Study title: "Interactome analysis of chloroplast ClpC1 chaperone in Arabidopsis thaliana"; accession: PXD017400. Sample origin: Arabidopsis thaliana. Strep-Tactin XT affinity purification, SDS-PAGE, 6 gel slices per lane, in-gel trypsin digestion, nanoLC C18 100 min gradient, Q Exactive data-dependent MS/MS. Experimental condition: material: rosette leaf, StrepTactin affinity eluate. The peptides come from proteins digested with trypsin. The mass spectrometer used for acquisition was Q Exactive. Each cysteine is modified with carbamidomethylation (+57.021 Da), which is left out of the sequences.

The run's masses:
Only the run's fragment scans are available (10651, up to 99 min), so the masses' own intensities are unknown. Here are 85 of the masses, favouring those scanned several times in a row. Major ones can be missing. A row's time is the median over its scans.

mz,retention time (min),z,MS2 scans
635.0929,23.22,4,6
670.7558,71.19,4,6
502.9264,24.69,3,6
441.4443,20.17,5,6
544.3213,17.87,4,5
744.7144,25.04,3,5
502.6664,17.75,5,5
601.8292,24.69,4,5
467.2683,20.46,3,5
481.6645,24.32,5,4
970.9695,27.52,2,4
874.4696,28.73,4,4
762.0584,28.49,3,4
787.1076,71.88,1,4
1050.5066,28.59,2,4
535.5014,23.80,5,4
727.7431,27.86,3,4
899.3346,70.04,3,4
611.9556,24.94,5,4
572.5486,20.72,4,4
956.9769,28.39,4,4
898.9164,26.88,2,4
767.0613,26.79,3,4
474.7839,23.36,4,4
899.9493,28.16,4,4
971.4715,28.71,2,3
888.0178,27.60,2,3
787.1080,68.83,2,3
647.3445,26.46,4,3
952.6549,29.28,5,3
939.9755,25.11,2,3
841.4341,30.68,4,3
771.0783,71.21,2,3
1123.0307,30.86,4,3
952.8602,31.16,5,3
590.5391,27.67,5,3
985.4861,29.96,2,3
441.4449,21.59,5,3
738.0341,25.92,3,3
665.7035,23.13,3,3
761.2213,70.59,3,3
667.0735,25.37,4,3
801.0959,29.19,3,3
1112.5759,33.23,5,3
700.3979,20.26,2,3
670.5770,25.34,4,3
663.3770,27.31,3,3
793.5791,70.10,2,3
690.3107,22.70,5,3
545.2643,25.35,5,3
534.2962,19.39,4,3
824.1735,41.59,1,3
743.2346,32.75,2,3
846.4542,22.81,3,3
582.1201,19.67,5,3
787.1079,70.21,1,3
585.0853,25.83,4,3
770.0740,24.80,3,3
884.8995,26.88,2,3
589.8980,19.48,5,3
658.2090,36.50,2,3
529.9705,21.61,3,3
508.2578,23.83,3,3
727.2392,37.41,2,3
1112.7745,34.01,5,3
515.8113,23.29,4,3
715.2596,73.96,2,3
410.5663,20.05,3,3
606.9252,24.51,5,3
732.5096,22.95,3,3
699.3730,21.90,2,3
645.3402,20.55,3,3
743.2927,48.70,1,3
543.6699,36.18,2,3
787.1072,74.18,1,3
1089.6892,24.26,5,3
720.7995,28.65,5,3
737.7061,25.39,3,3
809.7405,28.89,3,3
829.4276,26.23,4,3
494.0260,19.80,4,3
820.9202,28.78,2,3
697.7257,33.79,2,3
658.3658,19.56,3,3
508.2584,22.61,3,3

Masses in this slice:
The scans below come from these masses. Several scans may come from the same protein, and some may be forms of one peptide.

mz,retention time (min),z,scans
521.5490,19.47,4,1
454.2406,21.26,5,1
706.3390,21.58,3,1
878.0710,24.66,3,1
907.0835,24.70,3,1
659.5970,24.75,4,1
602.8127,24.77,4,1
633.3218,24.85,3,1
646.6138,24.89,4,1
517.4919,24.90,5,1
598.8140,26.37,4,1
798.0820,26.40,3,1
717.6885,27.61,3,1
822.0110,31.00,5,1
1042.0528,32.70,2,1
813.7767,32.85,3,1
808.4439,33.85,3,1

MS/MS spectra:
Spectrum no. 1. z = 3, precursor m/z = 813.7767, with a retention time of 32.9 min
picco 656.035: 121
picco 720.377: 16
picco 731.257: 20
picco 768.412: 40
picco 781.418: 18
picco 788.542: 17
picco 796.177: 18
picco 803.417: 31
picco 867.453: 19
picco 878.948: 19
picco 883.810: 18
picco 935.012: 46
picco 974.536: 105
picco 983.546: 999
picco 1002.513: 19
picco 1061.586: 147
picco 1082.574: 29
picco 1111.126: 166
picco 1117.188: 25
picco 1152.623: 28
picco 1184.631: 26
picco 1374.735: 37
Best candidate: AM(+15.99)VGVPPLVWSQTLEAAASRLAR, good, 90%
Source protein: hypothetical protein (At5g66590, A0A5S9YHU9)
Peak annotations:
picco 656.035: 121 (unassigned)
picco 720.377: 16 (unassigned)
picco 731.257: 20 (unassigned)
picco 768.412: 40 (unassigned)
picco 781.418: 18 (b8)
picco 788.542: 17 (unassigned)
picco 796.177: 18 (unassigned)
picco 803.417: 31 (unassigned)
picco 867.453: 19 (unassigned)
picco 878.948: 19 (unassigned)
picco 883.810: 18 (unassigned)
picco 935.012: 46 (y17++)
picco 974.536: 105 (y18-H2O++)
picco 983.546: 999 (y18++)
picco 1002.513: 19 (unassigned)
picco 1061.586: 147 (y20++)
picco 1082.574: 29 (unassigned)
picco 1111.126: 166 (y21++)
picco 1117.188: 25 (unassigned)
picco 1152.623: 28 (unassigned)
picco 1184.631: 26 (y22++)
picco 1374.735: 37 (unassigned)

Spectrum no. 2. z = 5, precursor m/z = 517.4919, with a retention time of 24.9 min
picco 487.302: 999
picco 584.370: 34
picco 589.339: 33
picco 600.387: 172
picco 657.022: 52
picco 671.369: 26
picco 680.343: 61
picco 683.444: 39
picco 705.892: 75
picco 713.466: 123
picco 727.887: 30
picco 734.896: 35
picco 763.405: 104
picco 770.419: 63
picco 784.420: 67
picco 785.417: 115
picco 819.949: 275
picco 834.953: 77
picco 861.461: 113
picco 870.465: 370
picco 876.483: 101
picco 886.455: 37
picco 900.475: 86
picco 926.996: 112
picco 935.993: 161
Best candidate: MTLDFHTNKKILEEVAIIPSKR, tentative, 60%
Source protein: Small ribosomal subunit protein eS17z (RPS17A, P49205) (or a close relative), if the peptide is right
Peak annotations:
picco 487.302: 999 (y4)
picco 584.370: 34 (unassigned)
picco 589.339: 33 (unassigned)
picco 600.387: 172 (y5)
picco 657.022: 52 (unassigned)
picco 671.369: 26 (unassigned)
picco 680.343: 61 (unassigned)
picco 683.444: 39 (unassigned)
picco 705.892: 75 (unassigned)
picco 713.466: 123 (y6)
picco 727.887: 30 (unassigned)
picco 734.896: 35 (unassigned)
picco 763.405: 104 (unassigned)
picco 770.419: 63 (unassigned)
picco 784.420: 67 (unassigned)
picco 785.417: 115 (unassigned)
picco 819.949: 275 (unassigned)
picco 834.953: 77 (unassigned)
picco 861.461: 113 (unassigned)
picco 870.465: 370 (unassigned)
picco 876.483: 101 (unassigned)
picco 886.455: 37 (unassigned)
picco 900.475: 86 (b15++)
picco 926.996: 112 (b16-H2O++)
picco 935.993: 161 (b16++)

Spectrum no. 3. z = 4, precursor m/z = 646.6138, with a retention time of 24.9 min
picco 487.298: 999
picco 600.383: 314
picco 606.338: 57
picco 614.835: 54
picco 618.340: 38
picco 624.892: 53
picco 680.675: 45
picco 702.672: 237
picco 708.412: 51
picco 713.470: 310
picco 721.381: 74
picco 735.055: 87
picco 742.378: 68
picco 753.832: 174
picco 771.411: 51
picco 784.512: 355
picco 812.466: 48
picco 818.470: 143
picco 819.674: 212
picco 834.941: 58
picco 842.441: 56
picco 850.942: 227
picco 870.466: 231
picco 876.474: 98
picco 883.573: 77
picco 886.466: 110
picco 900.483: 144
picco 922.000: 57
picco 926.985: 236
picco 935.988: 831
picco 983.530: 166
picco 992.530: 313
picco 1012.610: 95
Best candidate: MTLDFHTNKKILEEVAIIPSKR, good, 90%
Source protein: Small ribosomal subunit protein eS17z (RPS17A, P49205) (or a close relative)
Peak annotations:
picco 487.298: 999 (y4)
picco 600.383: 314 (y5)
picco 606.338: 57 (unassigned)
picco 614.835: 54 (unassigned)
picco 618.340: 38 (unassigned)
picco 624.892: 53 (unassigned)
picco 680.675: 45 (unassigned)
picco 702.672: 237 (unassigned)
picco 708.412: 51 (y18+++)
picco 713.470: 310 (y6)
picco 721.381: 74 (unassigned)
picco 735.055: 87 (unassigned)
picco 742.378: 68 (unassigned)
picco 753.832: 174 (unassigned)
picco 771.411: 51 (unassigned)
picco 784.512: 355 (y7)
picco 812.466: 48 (unassigned)
picco 818.470: 143 (unassigned)
picco 819.674: 212 (unassigned)
picco 834.941: 58 (unassigned)
picco 842.441: 56 (unassigned)
picco 850.942: 227 (b14++)
picco 870.466: 231 (unassigned)
picco 876.474: 98 (unassigned)
picco 883.573: 77 (y8)
picco 886.466: 110 (unassigned)
picco 900.483: 144 (b15++)
picco 922.000: 57 (unassigned)
picco 926.985: 236 (b16-H2O++)
picco 935.988: 831 (b16++)
picco 983.530: 166 (b17-H2O++)
picco 992.530: 313 (b17++)
picco 1012.610: 95 (y9)

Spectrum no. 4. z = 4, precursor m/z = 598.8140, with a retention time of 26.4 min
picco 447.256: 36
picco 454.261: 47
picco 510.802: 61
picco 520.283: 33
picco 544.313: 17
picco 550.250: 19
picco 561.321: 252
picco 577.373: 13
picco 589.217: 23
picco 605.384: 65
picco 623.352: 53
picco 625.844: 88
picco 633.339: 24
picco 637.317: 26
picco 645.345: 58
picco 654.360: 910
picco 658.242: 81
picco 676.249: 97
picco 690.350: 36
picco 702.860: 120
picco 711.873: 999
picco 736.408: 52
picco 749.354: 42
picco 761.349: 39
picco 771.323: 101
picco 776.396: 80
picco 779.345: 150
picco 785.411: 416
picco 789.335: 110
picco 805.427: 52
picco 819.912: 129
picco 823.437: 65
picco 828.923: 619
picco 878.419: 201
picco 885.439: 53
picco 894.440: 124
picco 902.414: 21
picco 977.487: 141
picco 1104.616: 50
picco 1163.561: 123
Best candidate: LKTYVMSFDGETLQRYATIR, firm, 99%
Source protein: Alanine-tRNA ligase, putative (DUF760) (At1g48450, Q9LP80)
Peak annotations:
picco 447.256: 36 (unassigned)
picco 454.261: 47 (y7++)
picco 510.802: 61 (y8++)
picco 520.283: 33 (unassigned)
picco 544.313: 17 (unassigned)
picco 550.250: 19 (unassigned)
picco 561.321: 252 (y9++)
picco 577.373: 13 (unassigned)
picco 589.217: 23 (unassigned)
picco 605.384: 65 (unassigned)
picco 623.352: 53 (y5)
picco 625.844: 88 (y10++)
picco 633.339: 24 (unassigned)
picco 637.317: 26 (unassigned)
picco 645.345: 58 (y11-H2O++)
picco 654.360: 910 (y11++)
picco 658.242: 81 (unassigned)
picco 676.249: 97 (unassigned)
picco 690.350: 36 (unassigned)
picco 702.860: 120 (y12-H2O++)
picco 711.873: 999 (y12++)
picco 736.408: 52 (b6)
picco 749.354: 42 (unassigned)
picco 761.349: 39 (unassigned)
picco 771.323: 101 (unassigned)
picco 776.396: 80 (y13-H2O++)
picco 779.345: 150 (unassigned)
picco 785.411: 416 (y13++)
picco 789.335: 110 (unassigned)
picco 805.427: 52 (b7-H2O)
picco 819.912: 129 (y14-H2O++)
picco 823.437: 65 (b7)
picco 828.923: 619 (y14++)
picco 878.419: 201 (unassigned)
picco 885.439: 53 (b15++)
picco 894.440: 124 (y15++)
picco 902.414: 21 (unassigned)
picco 977.487: 141 (unassigned)
picco 1104.616: 50 (y9-NH3)
picco 1163.561: 123 (unassigned)

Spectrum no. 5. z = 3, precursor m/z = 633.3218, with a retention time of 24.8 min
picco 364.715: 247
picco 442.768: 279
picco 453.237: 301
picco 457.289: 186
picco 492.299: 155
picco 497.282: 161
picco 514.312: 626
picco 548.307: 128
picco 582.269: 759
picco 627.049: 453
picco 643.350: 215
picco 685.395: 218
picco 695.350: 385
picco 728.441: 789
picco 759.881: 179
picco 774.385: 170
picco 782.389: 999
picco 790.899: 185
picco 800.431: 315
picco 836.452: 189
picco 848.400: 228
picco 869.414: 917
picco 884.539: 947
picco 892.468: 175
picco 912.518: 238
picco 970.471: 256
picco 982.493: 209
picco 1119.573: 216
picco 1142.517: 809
Best candidate: LMKAQALGDTSSLEFMR, good, 90%
Source protein: Heat shock protein 90-5, chloroplastic (HSP90-5, Q9SIF2)
Peak annotations:
picco 364.715: 247 (unassigned)
picco 442.768: 279 (unassigned)
picco 453.237: 301 (unassigned)
picco 457.289: 186 (unassigned)
picco 492.299: 155 (unassigned)
picco 497.282: 161 (unassigned)
picco 514.312: 626 (unassigned)
picco 548.307: 128 (unassigned)
picco 582.269: 759 (y4)
picco 627.049: 453 (unassigned)
picco 643.350: 215 (b6)
picco 685.395: 218 (unassigned)
picco 695.350: 385 (y5)
picco 728.441: 789 (unassigned)
picco 759.881: 179 (unassigned)
picco 774.385: 170 (unassigned)
picco 782.389: 999 (y6)
picco 790.899: 185 (unassigned)
picco 800.431: 315 (unassigned)
picco 836.452: 189 (unassigned)
picco 848.400: 228 (unassigned)
picco 869.414: 917 (y7)
picco 884.539: 947 (unassigned)
picco 892.468: 175 (unassigned)
picco 912.518: 238 (unassigned)
picco 970.471: 256 (y8)
picco 982.493: 209 (unassigned)
picco 1119.573: 216 (unassigned)
picco 1142.517: 809 (y10)

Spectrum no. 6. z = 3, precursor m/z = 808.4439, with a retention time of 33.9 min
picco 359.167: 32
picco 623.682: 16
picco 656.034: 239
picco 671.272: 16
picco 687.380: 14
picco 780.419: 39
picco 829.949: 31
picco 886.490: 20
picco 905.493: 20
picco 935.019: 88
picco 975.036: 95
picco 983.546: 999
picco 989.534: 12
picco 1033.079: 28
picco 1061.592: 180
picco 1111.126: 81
Against scan 1, the neutral mass is about 16.00 Da lighter. Recurring here: that scan's y17++, y18++, y20++ and y21++.
Best candidate: AMVGVPPLVWSQTLEAAASRLAR, good, 90%
Source protein: hypothetical protein (At5g66590, A0A5S9YHU9)
Peak annotations:
picco 359.167: 32 (unassigned)
picco 623.682: 16 (unassigned)
picco 656.034: 239 (unassigned)
picco 671.272: 16 (unassigned)
picco 687.380: 14 (y13++)
picco 780.419: 39 (y14++)
picco 829.949: 31 (y15++)
picco 886.490: 20 (y16++)
picco 905.493: 20 (unassigned)
picco 935.019: 88 (y17++)
picco 975.036: 95 (y18-NH3++)
picco 983.546: 999 (y18++)
picco 989.534: 12 (unassigned)
picco 1033.079: 28 (y19++)
picco 1061.592: 180 (y20++)
picco 1111.126: 81 (y21++)

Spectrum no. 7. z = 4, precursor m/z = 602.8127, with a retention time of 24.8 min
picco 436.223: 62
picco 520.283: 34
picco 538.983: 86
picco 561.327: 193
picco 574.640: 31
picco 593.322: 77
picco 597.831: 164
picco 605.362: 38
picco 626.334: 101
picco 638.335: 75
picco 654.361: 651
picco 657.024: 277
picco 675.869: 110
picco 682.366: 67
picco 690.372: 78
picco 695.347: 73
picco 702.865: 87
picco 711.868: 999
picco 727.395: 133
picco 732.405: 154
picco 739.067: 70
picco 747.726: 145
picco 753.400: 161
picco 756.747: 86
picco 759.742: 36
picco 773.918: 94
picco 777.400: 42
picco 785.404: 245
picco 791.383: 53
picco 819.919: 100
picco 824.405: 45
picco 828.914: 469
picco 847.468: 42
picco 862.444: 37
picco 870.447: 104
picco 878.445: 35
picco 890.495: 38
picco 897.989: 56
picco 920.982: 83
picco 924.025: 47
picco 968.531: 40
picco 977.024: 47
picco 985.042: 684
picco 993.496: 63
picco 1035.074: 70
Compared with scan 4, the neutral mass is about 15.99 Da heavier. Recurring here: scan 4's y9++, y11++, y12++, y13++ and y14++.
Best candidate: LKTYVM(+15.99)SFDGETLQRYATIR, good, 90%
Source protein: Alanine-tRNA ligase, putative (DUF760) (At1g48450, Q9LP80)
Peak annotations:
picco 436.223: 62 (unassigned)
picco 520.283: 34 (unassigned)
picco 538.983: 86 (unassigned)
picco 561.327: 193 (y9++)
picco 574.640: 31 (unassigned)
picco 593.322: 77 (unassigned)
picco 597.831: 164 (unassigned)
picco 605.362: 38 (b5)
picco 626.334: 101 (unassigned)
picco 638.335: 75 (unassigned)
picco 654.361: 651 (y11++)
picco 657.024: 277 (unassigned)
picco 675.869: 110 (unassigned)
picco 682.366: 67 (unassigned)
picco 690.372: 78 (unassigned)
picco 695.347: 73 (unassigned)
picco 702.865: 87 (y12-H2O++)
picco 711.868: 999 (y12++)
picco 727.395: 133 (unassigned)
picco 732.405: 154 (unassigned)
picco 739.067: 70 (unassigned)
picco 747.726: 145 (unassigned)
picco 753.400: 161 (unassigned)
picco 756.747: 86 (unassigned)
picco 759.742: 36 (unassigned)
picco 773.918: 94 (unassigned)
picco 777.400: 42 (unassigned)
picco 785.404: 245 (y13++)
picco 791.383: 53 (unassigned)
picco 819.919: 100 (y14-H2O++)
picco 824.405: 45 (unassigned)
picco 828.914: 469 (y14++)
picco 847.468: 42 (unassigned)
picco 862.444: 37 (unassigned)
picco 870.447: 104 (unassigned)
picco 878.445: 35 (unassigned)
picco 890.495: 38 (y7-NH3)
picco 897.989: 56 (unassigned)
picco 920.982: 83 (unassigned)
picco 924.025: 47 (unassigned)
picco 968.531: 40 (unassigned)
picco 977.024: 47 (unassigned)
picco 985.042: 684 (unassigned)
picco 993.496: 63 (unassigned)
picco 1035.074: 70 (unassigned)

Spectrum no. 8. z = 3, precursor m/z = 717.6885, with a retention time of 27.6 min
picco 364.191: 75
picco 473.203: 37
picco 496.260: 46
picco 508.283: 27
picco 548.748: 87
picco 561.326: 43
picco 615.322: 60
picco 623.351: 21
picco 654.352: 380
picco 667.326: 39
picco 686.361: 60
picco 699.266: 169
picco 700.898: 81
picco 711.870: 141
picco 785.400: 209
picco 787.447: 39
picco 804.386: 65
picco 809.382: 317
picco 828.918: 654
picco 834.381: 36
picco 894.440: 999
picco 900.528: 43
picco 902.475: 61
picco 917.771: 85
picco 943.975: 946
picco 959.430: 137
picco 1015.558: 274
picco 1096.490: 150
Compared with scan 4, the neutral mass is about 241.18 Da lighter. Recurring here: that scan's y5, y9++, y11++, y12++, y13++, y14++ and y15++.
Best candidate: TYVMSFDGETLQRYATIR, good, 90%
Source protein: Alanine-tRNA ligase, putative (DUF760) (At1g48450, Q9LP80)
Peak annotations:
picco 364.191: 75 (b3)
picco 473.203: 37 (unassigned)
picco 496.260: 46 (unassigned)
picco 508.283: 27 (unassigned)
picco 548.748: 87 (unassigned)
picco 561.326: 43 (y9++)
picco 615.322: 60 (unassigned)
picco 623.351: 21 (y5)
picco 654.352: 380 (y11++)
picco 667.326: 39 (unassigned)
picco 686.361: 60 (unassigned)
picco 699.266: 169 (unassigned)
picco 700.898: 81 (unassigned)
picco 711.870: 141 (y12++)
picco 785.400: 209 (y13++)
picco 787.447: 39 (unassigned)
picco 804.386: 65 (unassigned)
picco 809.382: 317 (unassigned)
picco 828.918: 654 (y14++)
picco 834.381: 36 (unassigned)
picco 894.440: 999 (y15++)
picco 900.528: 43 (unassigned)
picco 902.475: 61 (unassigned)
picco 917.771: 85 (unassigned)
picco 943.975: 946 (y16++)
picco 959.430: 137 (unassigned)
picco 1015.558: 274 (unassigned)
picco 1096.490: 150 (unassigned)

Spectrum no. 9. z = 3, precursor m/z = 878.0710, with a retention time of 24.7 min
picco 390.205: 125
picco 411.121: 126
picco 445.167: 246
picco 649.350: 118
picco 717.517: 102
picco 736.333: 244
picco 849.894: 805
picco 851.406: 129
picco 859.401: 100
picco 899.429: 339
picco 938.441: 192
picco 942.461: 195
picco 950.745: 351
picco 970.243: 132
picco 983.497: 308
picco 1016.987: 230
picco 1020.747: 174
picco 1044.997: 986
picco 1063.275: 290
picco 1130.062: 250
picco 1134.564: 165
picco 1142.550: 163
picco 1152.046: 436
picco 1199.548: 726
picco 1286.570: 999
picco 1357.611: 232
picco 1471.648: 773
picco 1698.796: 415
Best candidate: SNQDVGSFVGGINASGGFSSDMKQSR, firm, 99%
Source protein: Alanine-tRNA ligase, putative (DUF760) (At1g48450, Q9LP80)
Peak annotations:
picco 390.205: 125 (y3)
picco 411.121: 126 (unassigned)
picco 445.167: 246 (b4)
picco 649.350: 118 (y5)
picco 717.517: 102 (unassigned)
picco 736.333: 244 (y14++)
picco 849.894: 805 (y17++)
picco 851.406: 129 (y7)
picco 859.401: 100 (unassigned)
picco 899.429: 339 (y18++)
picco 938.441: 192 (y8)
picco 942.461: 195 (unassigned)
picco 950.745: 351 (unassigned)
picco 970.243: 132 (unassigned)
picco 983.497: 308 (unassigned)
picco 1016.987: 230 (unassigned)
picco 1020.747: 174 (unassigned)
picco 1044.997: 986 (y21++)
picco 1063.275: 290 (unassigned)
picco 1130.062: 250 (unassigned)
picco 1134.564: 165 (unassigned)
picco 1142.550: 163 (unassigned)
picco 1152.046: 436 (y23++)
picco 1199.548: 726 (y11)
picco 1286.570: 999 (y12)
picco 1357.611: 232 (y13)
picco 1471.648: 773 (y14)
picco 1698.796: 415 (y17)

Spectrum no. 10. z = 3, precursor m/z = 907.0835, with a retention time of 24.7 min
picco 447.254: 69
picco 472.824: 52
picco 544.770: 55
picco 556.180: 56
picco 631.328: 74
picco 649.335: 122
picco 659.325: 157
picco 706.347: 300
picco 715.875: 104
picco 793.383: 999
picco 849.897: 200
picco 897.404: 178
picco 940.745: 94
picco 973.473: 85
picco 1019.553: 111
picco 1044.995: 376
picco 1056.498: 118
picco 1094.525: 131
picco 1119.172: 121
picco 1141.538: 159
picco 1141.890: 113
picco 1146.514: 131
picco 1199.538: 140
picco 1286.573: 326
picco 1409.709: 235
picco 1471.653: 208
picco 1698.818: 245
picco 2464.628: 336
Compared with scan 9, the neutral mass is about 87.04 Da heavier. The peaks in common include scan 9's y5, y11, y12, y14, y17, y17++ and y21++.
Best candidate: SSNQDVGSFVGGINASGGFSSDMKQSR, good, 90%
Source protein: Alanine-tRNA ligase, putative (DUF760) (At1g48450, Q9LP80)
Peak annotations:
picco 447.254: 69 (unassigned)
picco 472.824: 52 (unassigned)
picco 544.770: 55 (unassigned)
picco 556.180: 56 (unassigned)
picco 631.328: 74 (y5-H2O)
picco 649.335: 122 (y5)
picco 659.325: 157 (unassigned)
picco 706.347: 300 (unassigned)
picco 715.875: 104 (unassigned)
picco 793.383: 999 (unassigned)
picco 849.897: 200 (y17++)
picco 897.404: 178 (unassigned)
picco 940.745: 94 (unassigned)
picco 973.473: 85 (unassigned)
picco 1019.553: 111 (unassigned)
picco 1044.995: 376 (y21++)
picco 1056.498: 118 (unassigned)
picco 1094.525: 131 (y22++)
picco 1119.172: 121 (unassigned)
picco 1141.538: 159 (unassigned)
picco 1141.890: 113 (unassigned)
picco 1146.514: 131 (unassigned)
picco 1199.538: 140 (y11)
picco 1286.573: 326 (y12)
picco 1409.709: 235 (unassigned)
picco 1471.653: 208 (y14)
picco 1698.818: 245 (y17)
picco 2464.628: 336 (unassigned)

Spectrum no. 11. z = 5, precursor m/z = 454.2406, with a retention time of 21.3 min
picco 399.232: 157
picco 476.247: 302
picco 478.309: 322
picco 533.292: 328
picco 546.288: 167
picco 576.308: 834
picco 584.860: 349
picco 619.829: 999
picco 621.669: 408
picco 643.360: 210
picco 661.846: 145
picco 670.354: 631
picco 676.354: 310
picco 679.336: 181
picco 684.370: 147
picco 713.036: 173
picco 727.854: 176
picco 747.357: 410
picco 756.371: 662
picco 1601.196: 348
Best candidate: LMKAQALGDTSSLEFMRGRR, good, 90%
Source protein: Heat shock protein 90-5, chloroplastic (HSP90-5, Q9SIF2)
Peak annotations:
picco 399.232: 157 (KAQA internal)
picco 476.247: 302 (y7++)
picco 478.309: 322 (unassigned)
picco 533.292: 328 (unassigned)
picco 546.288: 167 (unassigned)
picco 576.308: 834 (y9++)
picco 584.860: 349 (unassigned)
picco 619.829: 999 (y10++)
picco 621.669: 408 (unassigned)
picco 643.360: 210 (b6)
picco 661.846: 145 (y11-NH3++)
picco 670.354: 631 (y11++)
picco 676.354: 310 (unassigned)
picco 679.336: 181 (unassigned)
picco 684.370: 147 (unassigned)
picco 713.036: 173 (unassigned)
picco 727.854: 176 (y12++)
picco 747.357: 410 (y13-H2O++)
picco 756.371: 662 (y13++)
picco 1601.196: 348 (unassigned)

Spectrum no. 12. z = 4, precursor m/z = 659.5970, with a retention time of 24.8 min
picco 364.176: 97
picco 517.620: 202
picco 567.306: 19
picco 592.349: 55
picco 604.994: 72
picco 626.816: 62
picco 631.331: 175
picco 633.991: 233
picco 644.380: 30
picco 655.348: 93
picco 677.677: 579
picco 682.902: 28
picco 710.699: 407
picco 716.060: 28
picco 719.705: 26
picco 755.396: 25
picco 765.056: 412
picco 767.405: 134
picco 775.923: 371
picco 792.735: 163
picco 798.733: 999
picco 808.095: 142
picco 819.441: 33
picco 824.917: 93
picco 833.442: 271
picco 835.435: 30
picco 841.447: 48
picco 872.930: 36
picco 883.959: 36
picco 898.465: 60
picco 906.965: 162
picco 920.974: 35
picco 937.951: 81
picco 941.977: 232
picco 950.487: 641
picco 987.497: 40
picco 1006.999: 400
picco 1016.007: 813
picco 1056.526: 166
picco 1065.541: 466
Against scan 4, this peptide measures about 243.13 Da heavier. Shifted by that mass, divided by the ion's charge: that scan's y9++ to 682.90 (y11++ here), y11++ to 775.92 (y13++ here), y12++ to 833.44 (y14++ here), y13++ to 906.97 (y15++ here), y14++ to 950.49 (y16++ here).
Best candidate: LKTYVMSFDGETLQRYATIRSR, good, 90%
Source protein: Alanine-tRNA ligase, putative (DUF760) (At1g48450, Q9LP80)
Peak annotations:
picco 364.176: 97 (unassigned)
picco 517.620: 202 (y13+++)
picco 567.306: 19 (y9-NH3++)
picco 592.349: 55 (unassigned)
picco 604.994: 72 (y15+++)
picco 626.816: 62 (unassigned)
picco 631.331: 175 (y21++++)
picco 633.991: 233 (y16+++)
picco 644.380: 30 (unassigned)
picco 655.348: 93 (p-NH3++++)
picco 677.677: 579 (y17+++)
picco 682.902: 28 (y11++)
picco 710.699: 407 (y18+++)
picco 716.060: 28 (unassigned)
picco 719.705: 26 (unassigned)
picco 755.396: 25 (unassigned)
picco 765.056: 412 (y19+++)
picco 767.405: 134 (y13-NH3++)
picco 775.923: 371 (y13++)
picco 792.735: 163 (unassigned)
picco 798.733: 999 (y20+++)
picco 808.095: 142 (unassigned)
picco 819.441: 33 (unassigned)
picco 824.917: 93 (y14-NH3++)
picco 833.442: 271 (y14++)
picco 835.435: 30 (unassigned)
picco 841.447: 48 (y21+++)
picco 872.930: 36 (unassigned)
picco 883.959: 36 (unassigned)
picco 898.465: 60 (y15-NH3++)
picco 906.965: 162 (y15++)
picco 920.974: 35 (unassigned)
picco 937.951: 81 (unassigned)
picco 941.977: 232 (y16-NH3++)
picco 950.487: 641 (y16++)
picco 987.497: 40 (unassigned)
picco 1006.999: 400 (y17-H2O++)
picco 1016.007: 813 (y17++)
picco 1056.526: 166 (y18-H2O++)
picco 1065.541: 466 (y18++)

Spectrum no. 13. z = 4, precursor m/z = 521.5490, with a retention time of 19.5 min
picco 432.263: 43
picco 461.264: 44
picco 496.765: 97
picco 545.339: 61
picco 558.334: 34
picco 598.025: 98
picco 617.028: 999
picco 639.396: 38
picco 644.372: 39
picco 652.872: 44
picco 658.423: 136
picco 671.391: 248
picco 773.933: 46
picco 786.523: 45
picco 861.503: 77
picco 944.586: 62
Best candidate: AYGGVVRGLHESAKLIEKR, good, 90%
Source protein: Small ribosomal subunit protein eS12y (RPS12C, Q9SKZ3)
Peak annotations:
picco 432.263: 43 (y3)
picco 461.264: 44 (unassigned)
picco 496.765: 97 (b10-H2O++)
picco 545.339: 61 (y4)
picco 558.334: 34 (unassigned)
picco 598.025: 98 (y16+++)
picco 617.028: 999 (y17+++)
picco 639.396: 38 (unassigned)
picco 644.372: 39 (unassigned)
picco 652.872: 44 (unassigned)
picco 658.423: 136 (y5)
picco 671.391: 248 (y18+++)
picco 773.933: 46 (unassigned)
picco 786.523: 45 (y6)
picco 861.503: 77 (unassigned)
picco 944.586: 62 (y8)

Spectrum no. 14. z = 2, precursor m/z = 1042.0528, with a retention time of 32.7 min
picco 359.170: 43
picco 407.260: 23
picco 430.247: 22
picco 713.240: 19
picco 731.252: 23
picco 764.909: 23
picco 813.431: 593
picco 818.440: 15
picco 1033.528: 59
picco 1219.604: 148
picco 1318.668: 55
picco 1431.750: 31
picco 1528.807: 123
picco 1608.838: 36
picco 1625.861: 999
Best candidate: AMVGVPPLVWSQTLEAAASR, good, 90%
Source protein: hypothetical protein (At5g66590, A0A5S9YHU9)
Peak annotations:
picco 359.170: 43 (b4)
picco 407.260: 23 (unassigned)
picco 430.247: 22 (unassigned)
picco 713.240: 19 (unassigned)
picco 731.252: 23 (unassigned)
picco 764.909: 23 (y14++)
picco 813.431: 593 (y15++)
picco 818.440: 15 (y8)
picco 1033.528: 59 (y10)
picco 1219.604: 148 (y11)
picco 1318.668: 55 (y12)
picco 1431.750: 31 (y13)
picco 1528.807: 123 (y14)
picco 1608.838: 36 (b15)
picco 1625.861: 999 (y15)

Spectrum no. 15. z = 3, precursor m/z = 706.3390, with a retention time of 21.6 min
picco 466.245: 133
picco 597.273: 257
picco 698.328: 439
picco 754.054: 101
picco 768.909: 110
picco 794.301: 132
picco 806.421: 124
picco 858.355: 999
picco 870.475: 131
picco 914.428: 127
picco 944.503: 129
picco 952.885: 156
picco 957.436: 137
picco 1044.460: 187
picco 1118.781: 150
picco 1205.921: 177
Best candidate: VLTKTATNDESVCTMFGSR, good, 90%
Source protein: Glutamate decarboxylase 2 (GAD2, Q42472)
Peak annotations:
picco 466.245: 133 (y4)
picco 597.273: 257 (y5)
picco 698.328: 439 (y6)
picco 754.054: 101 (unassigned)
picco 768.909: 110 (unassigned)
picco 794.301: 132 (unassigned)
picco 806.421: 124 (unassigned)
picco 858.355: 999 (y7)
picco 870.475: 131 (unassigned)
picco 914.428: 127 (unassigned)
picco 944.503: 129 (b9)
picco 952.885: 156 (unassigned)
picco 957.436: 137 (y8)
picco 1044.460: 187 (y9)
picco 1118.781: 150 (unassigned)
picco 1205.921: 177 (unassigned)

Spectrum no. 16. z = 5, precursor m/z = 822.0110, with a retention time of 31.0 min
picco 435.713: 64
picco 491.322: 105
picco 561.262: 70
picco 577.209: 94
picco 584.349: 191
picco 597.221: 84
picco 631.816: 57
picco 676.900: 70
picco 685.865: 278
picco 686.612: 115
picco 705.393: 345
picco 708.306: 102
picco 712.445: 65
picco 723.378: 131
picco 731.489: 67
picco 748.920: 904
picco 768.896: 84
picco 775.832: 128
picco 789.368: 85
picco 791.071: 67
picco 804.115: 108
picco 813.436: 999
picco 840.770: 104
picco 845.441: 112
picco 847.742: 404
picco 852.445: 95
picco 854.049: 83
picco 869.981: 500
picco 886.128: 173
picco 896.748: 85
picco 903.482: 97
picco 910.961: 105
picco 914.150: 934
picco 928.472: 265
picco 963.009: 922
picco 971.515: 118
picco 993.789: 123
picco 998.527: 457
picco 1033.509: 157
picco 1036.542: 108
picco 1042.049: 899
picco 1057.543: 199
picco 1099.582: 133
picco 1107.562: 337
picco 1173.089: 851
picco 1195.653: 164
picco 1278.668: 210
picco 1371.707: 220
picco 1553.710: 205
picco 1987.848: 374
Best candidate: unidentified

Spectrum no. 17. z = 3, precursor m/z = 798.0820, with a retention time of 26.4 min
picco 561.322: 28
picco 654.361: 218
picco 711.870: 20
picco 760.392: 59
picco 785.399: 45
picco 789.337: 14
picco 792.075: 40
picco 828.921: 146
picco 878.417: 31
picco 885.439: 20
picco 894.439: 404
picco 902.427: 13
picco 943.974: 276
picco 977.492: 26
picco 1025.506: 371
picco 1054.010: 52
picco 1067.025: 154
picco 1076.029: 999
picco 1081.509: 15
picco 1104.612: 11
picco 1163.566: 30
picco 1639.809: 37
Same neutral mass as scan 4, in a different charge state and at about the same time. Shared peaks include that scan's b15++, y9++, y11++, y12++, y13++, y14++ and y15++.
Best candidate: LKTYVMSFDGETLQRYATIR, firm, 99%
Source protein: Alanine-tRNA ligase, putative (DUF760) (At1g48450, Q9LP80)
Peak annotations:
picco 561.322: 28 (y9++)
picco 654.361: 218 (y11++)
picco 711.870: 20 (y12++)
picco 760.392: 59 (y19+++)
picco 785.399: 45 (y13++)
picco 789.337: 14 (unassigned)
picco 792.075: 40 (p-H2O+++)
picco 828.921: 146 (y14++)
picco 878.417: 31 (unassigned)
picco 885.439: 20 (b15++)
picco 894.439: 404 (y15++)
picco 902.427: 13 (unassigned)
picco 943.974: 276 (y16++)
picco 977.492: 26 (unassigned)
picco 1025.506: 371 (y17++)
picco 1054.010: 52 (unassigned)
picco 1067.025: 154 (y18-H2O++)
picco 1076.029: 999 (y18++)
picco 1081.509: 15 (unassigned)
picco 1104.612: 11 (y9-NH3)
picco 1163.566: 30 (unassigned)
picco 1639.809: 37 (y14-NH3)

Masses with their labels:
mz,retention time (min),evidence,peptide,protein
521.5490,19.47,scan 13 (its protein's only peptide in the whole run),AYGGVVRGLHESAKLIEKR,RPS12C (rests on one peptide)
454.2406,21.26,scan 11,LMKAQALGDTSSLEFMRGRR,HSP90-5
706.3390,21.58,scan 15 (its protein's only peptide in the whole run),VLTKTATNDESVCTMFGSR,GAD2 (rests on one peptide)
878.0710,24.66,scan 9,SNQDVGSFVGGINASGGFSSDMKQSR,"Alanine-tRNA ligase, putative (DUF760) (Q9LP80)"
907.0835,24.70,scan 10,SSNQDVGSFVGGINASGGFSSDMKQSR,"Alanine-tRNA ligase, putative (DUF760) (Q9LP80)"
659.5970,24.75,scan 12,LKTYVMSFDGETLQRYATIRSR,"Alanine-tRNA ligase, putative (DUF760) (Q9LP80)"
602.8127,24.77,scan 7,LKTYVM(+15.99)SFDGETLQRYATIR,"Alanine-tRNA ligase, putative (DUF760) (Q9LP80)"
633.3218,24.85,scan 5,LMKAQALGDTSSLEFMR,HSP90-5
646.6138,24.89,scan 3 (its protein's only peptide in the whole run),MTLDFHTNKKILEEVAIIPSKR,RPS17A (or a close relative) (rests on one peptide)
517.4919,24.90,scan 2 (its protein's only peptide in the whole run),MTLDFHTNKKILEEVAIIPSKR (uncertain),"RPS17A (or a close relative), if the peptide is right (rests on one peptide)"
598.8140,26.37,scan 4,LKTYVMSFDGETLQRYATIR,"Alanine-tRNA ligase, putative (DUF760) (Q9LP80)"
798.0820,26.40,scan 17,LKTYVMSFDGETLQRYATIR,"Alanine-tRNA ligase, putative (DUF760) (Q9LP80)"
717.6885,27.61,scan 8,TYVMSFDGETLQRYATIR,"Alanine-tRNA ligase, putative (DUF760) (Q9LP80)"
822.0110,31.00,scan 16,unknown,-
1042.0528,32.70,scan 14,AMVGVPPLVWSQTLEAAASR,hypothetical protein (A0A5S9YHU9)
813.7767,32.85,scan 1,AM(+15.99)VGVPPLVWSQTLEAAASRLAR,hypothetical protein (A0A5S9YHU9)
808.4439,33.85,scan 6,AMVGVPPLVWSQTLEAAASRLAR,hypothetical protein (A0A5S9YHU9)

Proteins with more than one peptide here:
- Scans 1, 6 and 14: 2 peptides of hypothetical protein (At5g66590, A0A5S9YHU9). These scans cover residues 58-80 of its 185 residues.
- Scans 4, 7, 8, 9, 10, 12 and 17: 5 peptides of Alanine-tRNA ligase, putative (DUF760) (At1g48450, Q9LP80). These scans cover residues 303-351 of its 423 residues.
- Scans 5 and 11: 2 peptides of Heat shock protein 90-5, chloroplastic (HSP90-5, Q9SIF2). These scans cover residues 654-673 of its 780 residues.